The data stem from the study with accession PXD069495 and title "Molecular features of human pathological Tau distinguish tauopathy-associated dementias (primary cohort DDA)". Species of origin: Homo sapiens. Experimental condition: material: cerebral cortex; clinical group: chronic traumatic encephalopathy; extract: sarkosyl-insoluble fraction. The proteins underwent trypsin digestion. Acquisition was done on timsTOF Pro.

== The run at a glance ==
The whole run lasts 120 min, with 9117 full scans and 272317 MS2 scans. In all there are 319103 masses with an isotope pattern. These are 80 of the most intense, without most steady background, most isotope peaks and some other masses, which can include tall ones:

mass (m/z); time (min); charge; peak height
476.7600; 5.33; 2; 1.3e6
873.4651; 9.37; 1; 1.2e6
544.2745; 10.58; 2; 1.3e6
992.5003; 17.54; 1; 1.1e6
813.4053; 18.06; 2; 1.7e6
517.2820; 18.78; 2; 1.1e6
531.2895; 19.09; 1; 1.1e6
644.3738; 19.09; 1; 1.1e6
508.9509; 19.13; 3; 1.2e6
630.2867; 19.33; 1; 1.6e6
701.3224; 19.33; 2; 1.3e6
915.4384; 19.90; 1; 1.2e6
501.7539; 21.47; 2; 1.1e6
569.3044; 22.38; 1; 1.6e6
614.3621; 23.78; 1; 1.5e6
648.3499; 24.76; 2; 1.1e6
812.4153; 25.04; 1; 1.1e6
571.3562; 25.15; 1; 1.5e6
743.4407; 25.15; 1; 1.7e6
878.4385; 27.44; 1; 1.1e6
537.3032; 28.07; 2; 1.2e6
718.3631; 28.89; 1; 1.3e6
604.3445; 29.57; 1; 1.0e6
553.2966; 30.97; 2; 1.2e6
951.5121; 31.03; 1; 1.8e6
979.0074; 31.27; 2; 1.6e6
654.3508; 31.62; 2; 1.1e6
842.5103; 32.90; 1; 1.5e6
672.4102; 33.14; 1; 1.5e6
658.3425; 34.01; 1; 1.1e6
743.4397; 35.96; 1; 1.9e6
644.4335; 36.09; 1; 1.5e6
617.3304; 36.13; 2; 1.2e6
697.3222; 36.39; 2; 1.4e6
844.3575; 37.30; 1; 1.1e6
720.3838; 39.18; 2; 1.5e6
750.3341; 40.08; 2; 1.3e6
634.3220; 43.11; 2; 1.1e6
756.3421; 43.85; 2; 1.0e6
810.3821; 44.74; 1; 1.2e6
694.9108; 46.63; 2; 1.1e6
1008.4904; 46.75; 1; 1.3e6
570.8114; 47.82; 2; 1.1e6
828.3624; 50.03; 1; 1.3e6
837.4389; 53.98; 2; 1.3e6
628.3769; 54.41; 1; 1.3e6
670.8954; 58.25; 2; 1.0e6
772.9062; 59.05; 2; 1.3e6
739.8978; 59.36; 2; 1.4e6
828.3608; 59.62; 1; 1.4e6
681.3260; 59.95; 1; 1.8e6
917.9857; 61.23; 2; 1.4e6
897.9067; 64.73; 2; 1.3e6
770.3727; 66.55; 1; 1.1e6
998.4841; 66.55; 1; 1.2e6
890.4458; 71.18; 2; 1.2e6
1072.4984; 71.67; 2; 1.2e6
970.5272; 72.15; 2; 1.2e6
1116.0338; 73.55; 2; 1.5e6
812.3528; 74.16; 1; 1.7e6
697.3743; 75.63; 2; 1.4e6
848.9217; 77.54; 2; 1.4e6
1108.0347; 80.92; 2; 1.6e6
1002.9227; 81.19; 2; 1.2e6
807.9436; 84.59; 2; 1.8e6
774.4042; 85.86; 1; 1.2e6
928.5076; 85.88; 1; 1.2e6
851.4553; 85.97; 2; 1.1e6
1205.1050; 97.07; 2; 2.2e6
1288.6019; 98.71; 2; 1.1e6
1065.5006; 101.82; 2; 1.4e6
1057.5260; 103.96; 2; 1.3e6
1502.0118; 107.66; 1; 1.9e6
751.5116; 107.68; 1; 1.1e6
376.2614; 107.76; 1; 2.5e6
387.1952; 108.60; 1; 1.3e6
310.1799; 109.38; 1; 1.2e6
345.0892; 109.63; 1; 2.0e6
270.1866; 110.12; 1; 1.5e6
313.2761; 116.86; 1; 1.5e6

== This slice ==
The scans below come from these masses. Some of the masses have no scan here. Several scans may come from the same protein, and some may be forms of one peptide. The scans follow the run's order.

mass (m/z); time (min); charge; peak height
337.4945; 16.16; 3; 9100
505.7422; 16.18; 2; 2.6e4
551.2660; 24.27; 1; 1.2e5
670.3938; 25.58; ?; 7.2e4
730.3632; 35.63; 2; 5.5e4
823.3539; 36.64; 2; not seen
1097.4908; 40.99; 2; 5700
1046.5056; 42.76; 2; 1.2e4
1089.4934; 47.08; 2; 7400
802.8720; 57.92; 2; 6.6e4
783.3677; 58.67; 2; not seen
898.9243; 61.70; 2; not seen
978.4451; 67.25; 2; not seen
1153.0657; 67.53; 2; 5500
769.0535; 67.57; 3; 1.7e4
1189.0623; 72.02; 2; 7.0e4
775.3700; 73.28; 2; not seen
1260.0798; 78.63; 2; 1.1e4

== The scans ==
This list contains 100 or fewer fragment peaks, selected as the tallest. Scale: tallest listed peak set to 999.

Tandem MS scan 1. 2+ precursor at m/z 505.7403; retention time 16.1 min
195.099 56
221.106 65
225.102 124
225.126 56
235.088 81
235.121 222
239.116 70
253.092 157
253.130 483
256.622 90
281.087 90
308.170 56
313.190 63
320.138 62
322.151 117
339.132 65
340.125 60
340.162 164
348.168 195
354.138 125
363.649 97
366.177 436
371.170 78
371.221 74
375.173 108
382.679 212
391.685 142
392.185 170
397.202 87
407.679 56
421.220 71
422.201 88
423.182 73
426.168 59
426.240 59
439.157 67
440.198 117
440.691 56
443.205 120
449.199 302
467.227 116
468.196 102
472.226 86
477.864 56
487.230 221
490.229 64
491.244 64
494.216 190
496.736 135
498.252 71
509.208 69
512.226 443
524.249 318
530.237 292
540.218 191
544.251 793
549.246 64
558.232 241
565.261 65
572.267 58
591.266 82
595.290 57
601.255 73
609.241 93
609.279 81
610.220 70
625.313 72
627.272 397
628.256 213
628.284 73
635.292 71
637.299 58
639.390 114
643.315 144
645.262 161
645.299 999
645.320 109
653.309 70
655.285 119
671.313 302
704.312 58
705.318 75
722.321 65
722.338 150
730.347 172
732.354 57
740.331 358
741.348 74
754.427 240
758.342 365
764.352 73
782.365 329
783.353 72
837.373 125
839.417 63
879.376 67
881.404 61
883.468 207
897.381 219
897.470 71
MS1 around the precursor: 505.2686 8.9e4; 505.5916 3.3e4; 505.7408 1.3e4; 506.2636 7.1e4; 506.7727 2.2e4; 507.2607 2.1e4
Matches:
#1 IDHTGFSPH, 99%
Peak identities:
645.299 y6
544.251 y5
253.130 y2
366.177 b3
758.342 b7
740.331 b7-H2O
782.365 y7
524.249 b5
449.199 y8^2+
671.313 b6
235.121 y2-H2O
487.230 y4
897.381 y8
382.679 y7-H2O^2+
348.168 b3-H2O
730.347 a7
340.162 y3
253.092 DH internal
391.685 y7^2+
496.736 parent-H2O^2+
354.138 DHT internal
837.373 b8-H2O
443.205 HTGF internal
322.151 y3-H2O
440.198 y8-H2O^2+
467.227 b4
764.352 y7-H2O
239.116 HT internal
653.309 b6-H2O
879.376 y8-H2O

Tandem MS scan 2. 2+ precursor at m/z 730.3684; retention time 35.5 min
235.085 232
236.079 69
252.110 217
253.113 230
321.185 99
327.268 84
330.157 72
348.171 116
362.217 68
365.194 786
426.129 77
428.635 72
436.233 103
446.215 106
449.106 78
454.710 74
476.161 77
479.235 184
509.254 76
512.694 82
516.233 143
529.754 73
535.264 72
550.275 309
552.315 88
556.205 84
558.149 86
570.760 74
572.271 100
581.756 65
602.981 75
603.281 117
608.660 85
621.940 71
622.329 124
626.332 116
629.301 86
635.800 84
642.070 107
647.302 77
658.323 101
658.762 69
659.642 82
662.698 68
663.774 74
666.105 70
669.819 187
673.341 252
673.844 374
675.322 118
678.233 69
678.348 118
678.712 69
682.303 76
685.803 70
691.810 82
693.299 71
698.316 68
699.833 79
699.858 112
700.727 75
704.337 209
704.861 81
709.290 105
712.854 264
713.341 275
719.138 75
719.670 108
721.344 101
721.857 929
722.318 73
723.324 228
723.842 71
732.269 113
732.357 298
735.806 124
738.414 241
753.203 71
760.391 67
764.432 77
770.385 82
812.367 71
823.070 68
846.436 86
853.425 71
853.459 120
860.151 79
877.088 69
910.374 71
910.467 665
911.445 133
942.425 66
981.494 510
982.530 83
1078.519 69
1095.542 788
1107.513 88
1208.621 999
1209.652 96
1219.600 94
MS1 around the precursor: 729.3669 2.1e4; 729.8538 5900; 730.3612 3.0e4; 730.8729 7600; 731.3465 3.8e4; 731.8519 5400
Matches:
#1 NHLNAGDITYSVR, 99%
Peak identities:
1208.621 y11
721.857 parent-NH3^2+
1095.542 y10
365.194 b3
910.467 y8
981.494 y9
673.844 y12^2+ M+1
550.275 b5
673.341 y12^2+
738.414 y6
235.085 b2-NH3
252.110 b2
479.235 b4
348.171 b3-NH3
722.318 b7
853.425 y7
1078.519 y10-NH3

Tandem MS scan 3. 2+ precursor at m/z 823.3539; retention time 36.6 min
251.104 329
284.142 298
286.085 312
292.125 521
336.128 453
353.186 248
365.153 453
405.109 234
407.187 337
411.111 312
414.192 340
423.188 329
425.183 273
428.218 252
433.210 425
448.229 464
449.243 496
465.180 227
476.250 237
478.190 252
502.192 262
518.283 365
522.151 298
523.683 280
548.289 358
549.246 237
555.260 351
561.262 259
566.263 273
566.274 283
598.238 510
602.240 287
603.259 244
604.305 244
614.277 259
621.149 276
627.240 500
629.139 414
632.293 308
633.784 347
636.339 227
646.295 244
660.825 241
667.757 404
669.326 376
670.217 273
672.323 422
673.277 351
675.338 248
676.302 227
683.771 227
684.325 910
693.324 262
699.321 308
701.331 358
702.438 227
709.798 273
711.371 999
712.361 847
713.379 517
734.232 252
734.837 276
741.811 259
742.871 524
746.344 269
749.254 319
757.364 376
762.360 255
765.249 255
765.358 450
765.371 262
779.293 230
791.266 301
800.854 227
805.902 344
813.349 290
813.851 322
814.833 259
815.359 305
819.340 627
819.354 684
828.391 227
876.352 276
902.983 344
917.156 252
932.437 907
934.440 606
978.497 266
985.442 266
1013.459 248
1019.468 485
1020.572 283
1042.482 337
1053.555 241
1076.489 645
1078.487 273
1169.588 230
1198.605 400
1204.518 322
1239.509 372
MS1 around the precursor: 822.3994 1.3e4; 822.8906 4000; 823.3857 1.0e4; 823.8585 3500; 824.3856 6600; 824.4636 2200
Matches:
#1 YDYQGSLEEQEER, 85%
Peak identities:
932.437 y7
819.354 y6
1076.489 y9
627.240 b5
1019.468 y8
433.210 y3
673.277 y5-NH3
251.104 a2
561.262 y4
741.811 y12^2+
814.833 parent-NH3^2+

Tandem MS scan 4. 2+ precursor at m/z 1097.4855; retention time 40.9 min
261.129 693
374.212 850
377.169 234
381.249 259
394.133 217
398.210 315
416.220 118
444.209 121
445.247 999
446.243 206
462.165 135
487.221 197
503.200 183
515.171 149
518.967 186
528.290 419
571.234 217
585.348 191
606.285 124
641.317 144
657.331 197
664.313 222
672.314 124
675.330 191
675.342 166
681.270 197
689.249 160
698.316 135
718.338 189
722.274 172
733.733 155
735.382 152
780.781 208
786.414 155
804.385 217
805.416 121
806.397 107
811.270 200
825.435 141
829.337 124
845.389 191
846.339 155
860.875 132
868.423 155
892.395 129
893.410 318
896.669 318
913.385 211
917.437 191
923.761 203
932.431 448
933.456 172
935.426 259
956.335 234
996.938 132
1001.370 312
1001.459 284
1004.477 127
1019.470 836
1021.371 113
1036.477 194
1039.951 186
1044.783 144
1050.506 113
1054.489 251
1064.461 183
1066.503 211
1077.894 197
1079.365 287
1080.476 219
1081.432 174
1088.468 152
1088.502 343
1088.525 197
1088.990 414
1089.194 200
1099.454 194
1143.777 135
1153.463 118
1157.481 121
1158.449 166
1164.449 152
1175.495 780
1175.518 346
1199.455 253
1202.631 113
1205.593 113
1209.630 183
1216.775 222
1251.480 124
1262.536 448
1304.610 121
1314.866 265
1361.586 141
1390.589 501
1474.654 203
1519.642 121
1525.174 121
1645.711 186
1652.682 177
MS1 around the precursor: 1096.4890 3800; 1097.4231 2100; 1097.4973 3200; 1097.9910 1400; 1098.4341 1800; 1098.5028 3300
Matches:
#1 M[Oxidation]LLATEEQSPGEGDGNC[Propionamide]VTR, 99%
Peak identities:
445.247 b4
374.212 b3
1019.470 b9
261.129 b2
1390.589 y13
932.431 b8
1262.536 y12
528.290 b5-H2O
1088.990 parent-NH3^2+
1175.518 y11
1088.502 parent-H2O^2+
1001.459 b9-H2O
381.249 b4-CH4SO
804.385 b7
1474.654 b14
657.331 b6-H2O
1645.711 b16
675.342 b6
892.395 y8
1157.481 y11-H2O
1519.642 y14

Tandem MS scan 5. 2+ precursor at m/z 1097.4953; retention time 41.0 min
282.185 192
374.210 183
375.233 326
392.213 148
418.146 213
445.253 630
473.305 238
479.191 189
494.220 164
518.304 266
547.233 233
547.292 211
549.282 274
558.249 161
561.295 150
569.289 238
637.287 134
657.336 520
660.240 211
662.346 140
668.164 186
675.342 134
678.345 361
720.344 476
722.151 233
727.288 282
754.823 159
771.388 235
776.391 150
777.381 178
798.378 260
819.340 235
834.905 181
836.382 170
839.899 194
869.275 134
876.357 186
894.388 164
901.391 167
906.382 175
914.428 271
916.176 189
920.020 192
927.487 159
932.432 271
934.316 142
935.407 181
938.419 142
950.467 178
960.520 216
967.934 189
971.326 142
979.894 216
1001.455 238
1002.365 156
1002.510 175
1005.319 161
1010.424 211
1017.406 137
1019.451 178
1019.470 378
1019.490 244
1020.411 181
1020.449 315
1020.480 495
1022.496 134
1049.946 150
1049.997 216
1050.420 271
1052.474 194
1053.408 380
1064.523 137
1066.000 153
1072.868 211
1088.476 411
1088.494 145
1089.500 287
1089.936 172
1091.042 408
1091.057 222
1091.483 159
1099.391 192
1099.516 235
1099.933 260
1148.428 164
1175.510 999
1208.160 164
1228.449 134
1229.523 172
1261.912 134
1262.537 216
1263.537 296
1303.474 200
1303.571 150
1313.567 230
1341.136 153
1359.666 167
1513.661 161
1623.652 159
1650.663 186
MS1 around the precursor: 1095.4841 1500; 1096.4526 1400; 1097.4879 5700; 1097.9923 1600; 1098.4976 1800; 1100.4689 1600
The same precursor as scan 4 and at about the same time. Recurring here: that scan's b3, b4, b6, b8, b9, y11 and y12.
Matches:
#1 M[Oxidation]LLATEEQSPGEGDGNC[Propionamide]VTR, 75%
Peak identities:
1175.510 y11
445.253 b4
657.336 b6-H2O
720.344 y6
1019.470 b9
375.233 y3
1263.537 y12 M+1
549.282 y4
914.428 b8-H2O
932.432 b8
1001.455 b9-H2O
1099.516 b10-NH3
1262.537 y12
374.210 b3
1513.661 b15-H2O
1088.494 parent-H2O^2+
675.342 b6

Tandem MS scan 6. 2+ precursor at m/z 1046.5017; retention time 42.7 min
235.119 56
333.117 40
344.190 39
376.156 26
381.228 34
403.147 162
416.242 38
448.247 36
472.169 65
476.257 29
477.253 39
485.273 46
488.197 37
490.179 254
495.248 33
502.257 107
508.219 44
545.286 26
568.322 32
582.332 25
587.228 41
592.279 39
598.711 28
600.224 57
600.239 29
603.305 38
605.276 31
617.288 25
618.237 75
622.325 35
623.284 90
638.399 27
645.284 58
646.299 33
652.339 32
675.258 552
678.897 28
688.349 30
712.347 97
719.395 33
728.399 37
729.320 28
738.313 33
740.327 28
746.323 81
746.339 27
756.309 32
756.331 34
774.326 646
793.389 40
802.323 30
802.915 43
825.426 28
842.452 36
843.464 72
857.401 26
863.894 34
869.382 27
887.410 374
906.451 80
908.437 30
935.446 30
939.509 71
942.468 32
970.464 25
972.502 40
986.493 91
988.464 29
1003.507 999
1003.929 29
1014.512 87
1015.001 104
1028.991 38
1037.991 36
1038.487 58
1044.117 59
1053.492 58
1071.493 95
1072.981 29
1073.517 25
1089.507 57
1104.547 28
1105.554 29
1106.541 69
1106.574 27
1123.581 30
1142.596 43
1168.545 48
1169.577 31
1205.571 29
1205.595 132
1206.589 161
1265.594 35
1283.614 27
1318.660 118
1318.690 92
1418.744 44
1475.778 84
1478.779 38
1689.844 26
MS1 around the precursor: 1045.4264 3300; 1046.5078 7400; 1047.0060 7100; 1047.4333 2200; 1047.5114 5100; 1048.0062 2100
Matches:
#1 [Acetyl]-SSDASQGVITTPPPPSM[Oxidation]PHK, 99%
Peak identities:
1003.507 y9
774.326 b8
675.258 b7
887.410 b9
490.179 b5
403.147 b4
1206.589 y11 M+1
1205.595 y11
712.347 y6
1071.493 b11-H2O
1318.690 y12
623.284 PPPPSM[Oxidation] internal
1014.512 parent-CH4SO^2+
906.451 y8
618.237 b6
939.509 y9-CH4SO
472.169 b5-H2O
1038.487 parent-NH3^2+ M+1
1089.507 b11
600.224 b6-H2O
235.119 PH internal
1168.545 b12-H2O
603.305 y11^2+
842.452 y8-CH4SO
1037.991 parent-NH3^2+
1265.594 b13-H2O
381.228 y3
756.309 b8-H2O
1105.554 y10 M+1
988.464 b10
1104.547 y10
1283.614 b13

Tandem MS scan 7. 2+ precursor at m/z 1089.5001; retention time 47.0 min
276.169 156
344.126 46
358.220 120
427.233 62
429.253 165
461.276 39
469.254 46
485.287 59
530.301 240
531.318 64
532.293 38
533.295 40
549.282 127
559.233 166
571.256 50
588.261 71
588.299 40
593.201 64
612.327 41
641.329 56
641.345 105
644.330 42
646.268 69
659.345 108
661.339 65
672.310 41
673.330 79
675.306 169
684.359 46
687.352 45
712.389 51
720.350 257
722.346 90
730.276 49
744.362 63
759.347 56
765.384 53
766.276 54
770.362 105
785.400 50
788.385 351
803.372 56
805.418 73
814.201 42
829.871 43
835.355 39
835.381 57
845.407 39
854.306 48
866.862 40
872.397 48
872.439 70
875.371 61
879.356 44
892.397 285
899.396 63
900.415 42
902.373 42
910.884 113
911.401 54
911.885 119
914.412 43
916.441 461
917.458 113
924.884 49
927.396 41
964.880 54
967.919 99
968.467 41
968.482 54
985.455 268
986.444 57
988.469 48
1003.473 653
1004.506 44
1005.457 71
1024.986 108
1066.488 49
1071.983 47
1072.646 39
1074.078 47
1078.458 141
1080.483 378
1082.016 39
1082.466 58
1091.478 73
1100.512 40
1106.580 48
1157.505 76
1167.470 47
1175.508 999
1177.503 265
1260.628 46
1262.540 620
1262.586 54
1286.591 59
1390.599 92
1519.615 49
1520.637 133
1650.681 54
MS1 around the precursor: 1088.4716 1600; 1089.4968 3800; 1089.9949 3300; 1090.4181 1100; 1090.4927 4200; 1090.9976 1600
Compared with scan 4, the neutral mass is about 15.97 Da lighter. The peaks in common include that scan's y8, y11, y12, y13 and y14. Shifted by that mass: that scan's b8 to 916.441.
Matches:
#1 MLLATEEQSPGEGDGNC[Propionamide]VTR, 99%
Peak identities:
1175.508 y11
1003.473 b9
1262.540 y12
916.441 b8
1080.483 parent-H2O^2+
788.385 b7
892.397 y8
985.455 b9-H2O
720.350 y6
530.301 b5
429.253 b4
276.169 y2
1078.458 y10
549.282 y4
358.220 b3
910.884 y17^2+
659.345 b6
770.362 b7-H2O
1390.599 y13
1157.505 y11-H2O
588.261 y11^2+
875.371 y16^2+
1286.591 b12
835.381 y7
986.444 b9-NH3
641.329 b6-H2O
1519.615 y14
902.373 y17-NH3^2+
866.862 y16-NH3^2+
1100.512 b10

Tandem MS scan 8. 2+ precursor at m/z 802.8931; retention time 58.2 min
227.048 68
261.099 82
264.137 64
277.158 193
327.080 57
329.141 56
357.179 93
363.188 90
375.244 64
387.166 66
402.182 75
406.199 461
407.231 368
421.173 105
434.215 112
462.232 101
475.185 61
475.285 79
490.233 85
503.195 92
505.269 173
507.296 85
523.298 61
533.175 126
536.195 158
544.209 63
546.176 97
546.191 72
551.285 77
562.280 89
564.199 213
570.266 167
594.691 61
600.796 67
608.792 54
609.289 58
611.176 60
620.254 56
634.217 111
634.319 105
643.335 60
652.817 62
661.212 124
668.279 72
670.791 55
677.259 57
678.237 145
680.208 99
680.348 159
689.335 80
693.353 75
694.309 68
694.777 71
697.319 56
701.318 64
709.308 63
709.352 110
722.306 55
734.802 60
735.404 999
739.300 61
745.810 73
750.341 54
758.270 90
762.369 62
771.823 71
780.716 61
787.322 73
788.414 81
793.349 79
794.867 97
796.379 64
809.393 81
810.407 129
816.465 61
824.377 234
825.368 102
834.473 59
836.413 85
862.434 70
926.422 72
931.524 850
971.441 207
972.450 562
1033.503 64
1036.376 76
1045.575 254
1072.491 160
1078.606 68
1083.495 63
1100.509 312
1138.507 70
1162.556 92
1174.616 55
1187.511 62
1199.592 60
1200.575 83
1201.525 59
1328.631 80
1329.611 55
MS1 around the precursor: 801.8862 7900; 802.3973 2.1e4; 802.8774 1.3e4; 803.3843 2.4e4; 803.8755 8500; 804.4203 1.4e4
Matches:
#1 YLEVQYEC[Propionamide]VPYK, 99%
Peak identities:
972.450 y7
406.199 b3
407.231 y3
1100.509 y8
277.158 b2
505.269 b4
680.348 y5
421.173 QYE internal
357.179 EVQ internal
809.393 y6
1328.631 y10
1083.495 y8-NH3
1199.592 y9

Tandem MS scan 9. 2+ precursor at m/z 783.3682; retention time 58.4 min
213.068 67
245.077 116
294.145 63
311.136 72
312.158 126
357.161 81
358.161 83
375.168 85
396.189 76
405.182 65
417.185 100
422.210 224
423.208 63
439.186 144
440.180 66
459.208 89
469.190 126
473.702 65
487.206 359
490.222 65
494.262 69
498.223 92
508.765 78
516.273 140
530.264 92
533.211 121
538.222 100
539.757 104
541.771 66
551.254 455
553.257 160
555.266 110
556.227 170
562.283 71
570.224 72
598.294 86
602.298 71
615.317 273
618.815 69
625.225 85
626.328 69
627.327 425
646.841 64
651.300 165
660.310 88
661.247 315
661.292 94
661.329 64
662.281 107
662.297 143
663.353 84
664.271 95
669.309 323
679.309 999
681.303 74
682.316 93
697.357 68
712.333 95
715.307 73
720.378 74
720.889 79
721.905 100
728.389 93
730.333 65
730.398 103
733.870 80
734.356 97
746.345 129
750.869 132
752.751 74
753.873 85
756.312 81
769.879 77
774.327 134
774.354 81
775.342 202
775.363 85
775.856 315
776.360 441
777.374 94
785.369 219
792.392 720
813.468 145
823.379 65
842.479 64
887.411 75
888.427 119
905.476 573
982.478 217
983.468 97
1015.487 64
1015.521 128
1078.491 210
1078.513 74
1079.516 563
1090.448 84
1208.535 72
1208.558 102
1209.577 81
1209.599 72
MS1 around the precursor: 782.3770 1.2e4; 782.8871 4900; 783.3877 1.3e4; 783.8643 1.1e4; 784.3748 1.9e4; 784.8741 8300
Matches:
#1 EDLEC[Propionamide]LIQEQM[Oxidation]K, 99%
Peak identities:
679.309 y5
792.392 y6
905.476 y7
1079.516 y8
551.254 y4
487.206 b4
661.247 b5
422.210 y3
774.327 b6
1015.521 y8-CH4SO
469.190 b4-H2O
245.077 b2
662.281 y5-NH3
1208.558 y9
661.292 y5-H2O
728.389 y6-CH4SO
530.264 LEC[Propionamide]L internal
459.208 a4
775.363 y6-NH3
358.161 b3
756.312 b6-H2O
774.354 parent-H2O^2+
887.411 b7
405.182 y3-NH3
1015.487 b8
661.329 y10^2+
294.145 y2

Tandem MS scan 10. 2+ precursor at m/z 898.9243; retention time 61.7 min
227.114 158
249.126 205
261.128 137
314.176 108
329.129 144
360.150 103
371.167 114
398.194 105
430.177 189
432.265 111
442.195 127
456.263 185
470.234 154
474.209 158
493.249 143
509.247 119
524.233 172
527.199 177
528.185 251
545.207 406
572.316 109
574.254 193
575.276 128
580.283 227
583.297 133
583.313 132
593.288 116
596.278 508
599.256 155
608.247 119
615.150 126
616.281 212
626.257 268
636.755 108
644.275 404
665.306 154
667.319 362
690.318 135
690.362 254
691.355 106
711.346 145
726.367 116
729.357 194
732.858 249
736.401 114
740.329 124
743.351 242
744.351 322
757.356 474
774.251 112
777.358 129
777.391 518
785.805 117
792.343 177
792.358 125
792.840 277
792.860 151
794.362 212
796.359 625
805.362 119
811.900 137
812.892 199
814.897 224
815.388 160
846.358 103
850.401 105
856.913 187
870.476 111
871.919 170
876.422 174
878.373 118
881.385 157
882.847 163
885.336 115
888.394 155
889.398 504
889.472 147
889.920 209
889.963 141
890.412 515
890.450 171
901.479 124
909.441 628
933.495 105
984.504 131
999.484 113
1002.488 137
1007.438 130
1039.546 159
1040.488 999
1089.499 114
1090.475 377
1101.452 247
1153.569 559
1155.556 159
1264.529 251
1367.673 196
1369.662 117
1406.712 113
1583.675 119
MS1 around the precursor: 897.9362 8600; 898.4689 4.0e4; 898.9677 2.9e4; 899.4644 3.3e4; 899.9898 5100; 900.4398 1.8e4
Matches:
#1 C[Propionamide]PGTDVIMIESANYGR, 99%
Peak identities:
1040.488 y9
909.441 y8
796.359 y7
1153.569 y10
890.412 parent-NH3^2+
757.356 b7
545.207 b5
644.275 b6
667.319 y6
626.257 b6-H2O
580.283 y5
616.281 a6
889.920 parent-H2O^2+
1367.673 y12
430.177 b4
527.199 b5-H2O
888.394 b8
329.129 b3
811.900 y15^2+
583.313 PGTDVI internal
509.247 y4

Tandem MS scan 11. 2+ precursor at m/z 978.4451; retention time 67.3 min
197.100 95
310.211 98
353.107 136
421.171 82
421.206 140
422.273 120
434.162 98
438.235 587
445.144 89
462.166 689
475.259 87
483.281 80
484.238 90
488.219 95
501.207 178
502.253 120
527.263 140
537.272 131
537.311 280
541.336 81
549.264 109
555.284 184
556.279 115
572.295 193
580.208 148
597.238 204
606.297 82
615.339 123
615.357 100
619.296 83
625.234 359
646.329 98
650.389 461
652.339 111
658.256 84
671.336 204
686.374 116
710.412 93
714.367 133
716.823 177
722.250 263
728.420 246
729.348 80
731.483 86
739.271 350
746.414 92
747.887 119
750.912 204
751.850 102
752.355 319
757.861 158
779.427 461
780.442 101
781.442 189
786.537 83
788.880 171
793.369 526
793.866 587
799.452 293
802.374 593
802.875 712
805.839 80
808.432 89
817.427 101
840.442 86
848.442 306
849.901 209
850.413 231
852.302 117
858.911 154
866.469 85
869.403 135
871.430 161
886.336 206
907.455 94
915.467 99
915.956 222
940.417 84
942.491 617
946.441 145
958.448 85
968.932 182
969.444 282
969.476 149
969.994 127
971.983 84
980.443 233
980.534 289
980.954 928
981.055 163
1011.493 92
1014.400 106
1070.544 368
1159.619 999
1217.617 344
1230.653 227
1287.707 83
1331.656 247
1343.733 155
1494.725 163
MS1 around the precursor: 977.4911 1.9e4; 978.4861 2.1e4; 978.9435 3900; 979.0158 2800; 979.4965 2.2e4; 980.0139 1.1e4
Matches:
#1 M[Oxidation]ANEYNFQYELVQYK, 99%
Peak identities:
462.166 b4
942.491 y7
438.235 y3
650.389 y5
779.427 y6
1070.544 y8
625.234 b5
739.271 b6
1217.617 y9
969.444 parent-H2O^2+
537.311 y4
722.250 b6-NH3
1331.656 y10
886.336 b7
597.238 a5
1494.725 y11
946.441 parent-CH4SO^2+
527.263 y8-NH3^2+
421.206 y3-NH3
869.403 y13^2+
1014.400 b8
445.144 b4-NH3
421.171 QYE internal

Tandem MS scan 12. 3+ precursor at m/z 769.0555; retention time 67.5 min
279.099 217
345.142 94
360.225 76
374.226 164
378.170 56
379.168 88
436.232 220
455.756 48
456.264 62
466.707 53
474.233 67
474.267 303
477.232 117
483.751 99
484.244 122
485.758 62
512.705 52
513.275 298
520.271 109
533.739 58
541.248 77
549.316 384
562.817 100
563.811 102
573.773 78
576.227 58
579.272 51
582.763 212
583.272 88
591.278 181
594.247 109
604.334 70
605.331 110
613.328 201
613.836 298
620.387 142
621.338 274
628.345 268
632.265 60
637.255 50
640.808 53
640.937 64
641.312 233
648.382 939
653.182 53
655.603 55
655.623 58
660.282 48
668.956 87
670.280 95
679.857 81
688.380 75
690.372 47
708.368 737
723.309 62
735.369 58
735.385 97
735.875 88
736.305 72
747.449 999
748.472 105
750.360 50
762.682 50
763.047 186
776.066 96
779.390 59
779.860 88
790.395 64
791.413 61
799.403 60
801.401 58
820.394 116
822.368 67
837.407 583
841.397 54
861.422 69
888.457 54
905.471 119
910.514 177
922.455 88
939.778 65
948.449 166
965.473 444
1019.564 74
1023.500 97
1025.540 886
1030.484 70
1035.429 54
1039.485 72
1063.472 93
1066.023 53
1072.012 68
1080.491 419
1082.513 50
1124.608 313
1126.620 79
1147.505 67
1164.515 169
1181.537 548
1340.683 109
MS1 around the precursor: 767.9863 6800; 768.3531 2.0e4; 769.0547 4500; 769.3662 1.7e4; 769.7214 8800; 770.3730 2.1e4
Matches:
#1 GAHGIIVVYDVTDQESFNNVK, 99%
Peak identities:
747.449 b8
648.382 b7
1025.540 b10
708.368 y6
837.407 y7
1181.537 y10
965.473 y8
1080.491 y9
549.316 b6
1124.608 b11
474.267 y4
513.275 b10^2+
613.836 b12^2+ M+1
621.338 y5
436.232 b5
279.099 YD internal
582.763 y10-NH3^2+
613.328 b12^2+
763.047 parent-H2O^3+
591.278 y10^2+
910.514 b9
1164.515 y10-NH3
948.449 y8-NH3
374.226 b8^2+
620.387 a7
477.232 VVYD internal
820.394 y7-NH3
1340.683 b13
562.817 b11^2+
345.142 TDQ internal
1063.472 y9-NH3
779.860 y13^2+
360.225 y3
604.334 b12-H2O^2+
1030.484 b19^2+
474.233 y8-H2O^2+
790.395 b15-H2O^2+
799.403 b15^2+
640.808 y11^2+
455.756 b9^2+

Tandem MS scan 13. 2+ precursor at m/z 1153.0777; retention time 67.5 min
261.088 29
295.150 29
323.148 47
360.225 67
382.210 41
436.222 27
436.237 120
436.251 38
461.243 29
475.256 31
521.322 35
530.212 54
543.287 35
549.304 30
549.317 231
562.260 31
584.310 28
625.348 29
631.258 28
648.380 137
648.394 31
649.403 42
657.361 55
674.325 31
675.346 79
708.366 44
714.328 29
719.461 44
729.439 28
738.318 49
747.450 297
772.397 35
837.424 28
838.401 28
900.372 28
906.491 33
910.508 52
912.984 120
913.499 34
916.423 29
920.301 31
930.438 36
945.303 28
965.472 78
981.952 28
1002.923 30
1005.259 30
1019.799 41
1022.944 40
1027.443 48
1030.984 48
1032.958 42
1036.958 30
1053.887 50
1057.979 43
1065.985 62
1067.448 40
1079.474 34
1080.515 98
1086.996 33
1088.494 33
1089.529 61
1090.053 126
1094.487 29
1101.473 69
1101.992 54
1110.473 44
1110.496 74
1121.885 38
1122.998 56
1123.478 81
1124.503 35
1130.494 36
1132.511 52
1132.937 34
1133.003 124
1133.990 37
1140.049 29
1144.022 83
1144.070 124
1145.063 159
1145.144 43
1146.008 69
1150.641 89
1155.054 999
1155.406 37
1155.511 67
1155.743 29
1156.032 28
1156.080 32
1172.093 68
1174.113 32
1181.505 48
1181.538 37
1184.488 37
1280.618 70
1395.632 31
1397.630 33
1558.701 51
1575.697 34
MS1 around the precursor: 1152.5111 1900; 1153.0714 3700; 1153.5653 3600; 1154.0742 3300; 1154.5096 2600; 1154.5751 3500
The same neutral mass as scan 12, in a different charge state and at about the same time. Recurring here: scan 12's b8, b9, y3, y6, y7, y8, y9 and y10.
Matches:
#1 GAHGIIVVYDVTDQESFNNVK, 99%
Peak identities:
747.450 b8
549.317 b6
648.380 b7
1144.070 parent-H2O^2+
436.237 b5
1080.515 y9
965.472 y8
1280.618 y11
360.225 y3
910.508 b9
1558.701 y13
323.148 b4
708.366 y6
719.461 a8
1181.538 y10
521.322 a6
1395.632 y12
295.150 a4
729.439 b8-H2O
837.424 y7

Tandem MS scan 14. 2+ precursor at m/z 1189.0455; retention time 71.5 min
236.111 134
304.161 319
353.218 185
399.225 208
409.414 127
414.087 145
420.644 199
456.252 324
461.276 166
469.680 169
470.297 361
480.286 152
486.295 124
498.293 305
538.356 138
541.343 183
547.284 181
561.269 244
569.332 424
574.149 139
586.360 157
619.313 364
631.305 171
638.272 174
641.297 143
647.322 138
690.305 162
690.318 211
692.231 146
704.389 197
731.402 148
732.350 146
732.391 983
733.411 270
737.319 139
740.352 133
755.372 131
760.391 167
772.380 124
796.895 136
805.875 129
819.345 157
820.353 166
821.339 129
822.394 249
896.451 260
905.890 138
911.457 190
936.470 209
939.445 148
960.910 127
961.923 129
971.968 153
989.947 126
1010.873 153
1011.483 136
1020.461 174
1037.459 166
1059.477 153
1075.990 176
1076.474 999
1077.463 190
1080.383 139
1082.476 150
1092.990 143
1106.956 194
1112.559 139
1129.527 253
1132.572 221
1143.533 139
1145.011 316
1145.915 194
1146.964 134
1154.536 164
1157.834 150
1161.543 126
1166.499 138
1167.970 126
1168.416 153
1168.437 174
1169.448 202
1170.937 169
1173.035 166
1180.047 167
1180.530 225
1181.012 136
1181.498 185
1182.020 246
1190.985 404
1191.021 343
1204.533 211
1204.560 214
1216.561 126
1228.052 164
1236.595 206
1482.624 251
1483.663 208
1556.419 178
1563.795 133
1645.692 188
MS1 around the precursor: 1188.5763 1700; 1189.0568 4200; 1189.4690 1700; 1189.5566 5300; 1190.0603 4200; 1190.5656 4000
Relative to scan 3, the neutral mass is about 731.38 Da heavier. Shared peaks include scan 3's y4, y6 and y9.
Matches:
#1 LLGDVAYYDYQGSLEEQEER, 99%
Peak identities:
1076.474 y9
732.391 b7
569.332 b6
470.297 a5
304.161 y2
498.293 b5
1482.624 y12
561.269 y4
1180.530 parent-NH3^2+
1204.533 y10
399.225 b4
1645.692 y13
1180.047 parent-H2O^2+
820.353 y6 M+1
690.305 y5
819.345 y6
1059.477 y9-NH3
480.286 b5-H2O
989.947 y16^2+

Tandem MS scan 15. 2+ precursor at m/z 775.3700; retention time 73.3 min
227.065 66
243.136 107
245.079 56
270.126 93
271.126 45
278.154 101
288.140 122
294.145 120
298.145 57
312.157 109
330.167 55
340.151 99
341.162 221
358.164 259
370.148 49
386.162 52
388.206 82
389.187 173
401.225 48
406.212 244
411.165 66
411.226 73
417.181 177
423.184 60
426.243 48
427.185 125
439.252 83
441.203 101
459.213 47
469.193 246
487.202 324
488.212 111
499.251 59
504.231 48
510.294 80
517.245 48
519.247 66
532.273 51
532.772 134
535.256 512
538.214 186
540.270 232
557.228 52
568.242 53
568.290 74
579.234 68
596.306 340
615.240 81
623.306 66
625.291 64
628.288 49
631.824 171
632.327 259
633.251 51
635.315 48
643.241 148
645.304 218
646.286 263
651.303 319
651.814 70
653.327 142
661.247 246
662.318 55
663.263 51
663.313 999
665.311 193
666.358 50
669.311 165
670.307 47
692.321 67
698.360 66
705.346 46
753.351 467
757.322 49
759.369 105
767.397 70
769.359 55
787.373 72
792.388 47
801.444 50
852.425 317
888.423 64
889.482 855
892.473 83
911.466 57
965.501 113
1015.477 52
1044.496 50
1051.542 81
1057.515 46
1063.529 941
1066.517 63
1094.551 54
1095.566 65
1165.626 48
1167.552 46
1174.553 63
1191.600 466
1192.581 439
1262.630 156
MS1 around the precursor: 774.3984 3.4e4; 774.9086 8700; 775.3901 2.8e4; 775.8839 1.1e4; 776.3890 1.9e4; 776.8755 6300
Against scan 9, this peptide measures about 16.00 Da lighter. Shared peaks include that scan's b2, b3, b4, b5 and b8. Moved by the same mass: that scan's y2 to 278.154, y3 to 406.212, y4 to 535.256, y5 to 663.313, y7 to 889.482.
Matches:
#1 EDLEC[Propionamide]LIQEQMK, 99%
Peak identities:
663.313 y5
1063.529 y8
889.482 y7
535.256 y4
1192.581 y9
487.202 b4
646.286 y5-NH3
358.164 b3
469.193 b4-H2O
661.247 b5
406.212 y3
645.304 y5-H2O
417.181 LEC[Propionamide] internal
389.187 y3-NH3
643.241 b5-H2O
653.327 y10^2+
288.140 C[Propionamide]L internal
243.136 LE internal
759.369 y6-NH3
278.154 y2
340.151 b3-H2O
227.065 b2-H2O
1174.553 y9-H2O
499.251 IQEQ internal
245.079 b2
330.167 a3
1015.477 b8
532.273 y8^2+
633.251 a5
517.245 y4-H2O
401.225 C[Propionamide]LI internal
Apparently also in the isolation window: WTAPELVTSFQDR, 2+, precursor 775.39. Ions: y6 753.351, y7 852.425, y8 965.501, y9 1094.551, y10 1191.600

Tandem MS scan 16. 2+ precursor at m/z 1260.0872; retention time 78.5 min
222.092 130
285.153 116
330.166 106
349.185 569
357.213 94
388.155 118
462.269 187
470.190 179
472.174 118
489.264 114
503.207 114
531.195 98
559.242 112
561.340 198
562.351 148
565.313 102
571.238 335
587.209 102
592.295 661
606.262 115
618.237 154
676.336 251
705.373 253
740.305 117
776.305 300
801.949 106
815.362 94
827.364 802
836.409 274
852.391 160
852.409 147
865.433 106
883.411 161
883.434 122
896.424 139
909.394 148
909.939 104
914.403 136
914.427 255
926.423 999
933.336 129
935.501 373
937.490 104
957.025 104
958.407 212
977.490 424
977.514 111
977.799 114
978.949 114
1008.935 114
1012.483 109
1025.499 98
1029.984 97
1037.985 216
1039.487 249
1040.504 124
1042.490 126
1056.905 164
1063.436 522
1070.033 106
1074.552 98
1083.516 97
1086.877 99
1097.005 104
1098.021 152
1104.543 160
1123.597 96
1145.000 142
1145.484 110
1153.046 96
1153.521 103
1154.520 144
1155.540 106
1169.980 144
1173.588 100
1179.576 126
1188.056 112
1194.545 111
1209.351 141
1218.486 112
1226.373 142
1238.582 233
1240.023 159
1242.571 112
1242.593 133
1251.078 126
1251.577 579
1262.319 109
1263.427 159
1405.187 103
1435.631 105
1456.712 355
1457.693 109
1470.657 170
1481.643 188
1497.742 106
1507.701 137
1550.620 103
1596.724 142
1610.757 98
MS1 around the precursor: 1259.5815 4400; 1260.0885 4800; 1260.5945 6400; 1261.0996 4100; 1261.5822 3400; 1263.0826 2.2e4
Matches:
#1 SGAGTEDSAC[Propionamide]IPWAYYSTVDQVK, 75%
#2 TDLNPDNLQGGDDLDPNYVLSSR at M+1, 5%
Another sequence also explains some of the peaks.
Peak identities for the first candidate:
1251.577 parent-NH3^2+
1063.436 b11
1456.712 y12
776.305 b9
618.237 b7
1251.078 parent-H2O^2+
489.264 y4
503.207 b6
1188.056 y21^2+
1173.588 y10
357.213 y3-NH3

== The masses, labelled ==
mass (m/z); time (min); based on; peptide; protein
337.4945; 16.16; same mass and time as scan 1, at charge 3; IDHTGFSPH; ADD3
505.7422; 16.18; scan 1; IDHTGFSPH; ADD3
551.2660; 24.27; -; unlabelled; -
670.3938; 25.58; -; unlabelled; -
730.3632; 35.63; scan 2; NHLNAGDITYSVR; ADGRL3
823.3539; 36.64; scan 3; YDYQGSLEEQEER; ADD3
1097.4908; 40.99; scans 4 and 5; M[Oxidation]LLATEEQSPGEGDGNC[Propionamide]VTR; CP
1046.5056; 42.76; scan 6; [Acetyl]-SSDASQGVITTPPPPSM[Oxidation]PHK; ADD3
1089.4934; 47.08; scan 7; MLLATEEQSPGEGDGNC[Propionamide]VTR; CP
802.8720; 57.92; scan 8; YLEVQYEC[Propionamide]VPYK; ADGRL3
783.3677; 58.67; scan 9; EDLEC[Propionamide]LIQEQM[Oxidation]K; ADD3
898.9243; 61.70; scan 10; C[Propionamide]PGTDVIMIESANYGR; ADGRL3
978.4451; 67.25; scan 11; M[Oxidation]ANEYNFQYELVQYK; UGGT1
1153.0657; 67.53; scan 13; GAHGIIVVYDVTDQESFNNVK; RAB1A
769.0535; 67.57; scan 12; GAHGIIVVYDVTDQESFNNVK; RAB1A
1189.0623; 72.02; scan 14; LLGDVAYYDYQGSLEEQEER; ADD3
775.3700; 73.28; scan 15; EDLEC[Propionamide]LIQEQMK; ADD3
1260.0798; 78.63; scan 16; SGAGTEDSAC[Propionamide]IPWAYYSTVDQVK (uncertain); CP, if the peptide is right

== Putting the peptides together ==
- Scans 1, 3, 6, 9, 14 and 15: 5 peptides of Gamma-adducin (ADD3, Q9UEY8). These scans cover residues 2-21, 69-80, 208-216 and 256-275 of its 706 residues.
- Scans 2, 8 and 10: 3 peptides of Adhesion G protein-coupled receptor L3 (ADGRL3, Q9HAR2). These scans cover residues 45-60, 116-127 and 581-593 of its 1447 residues.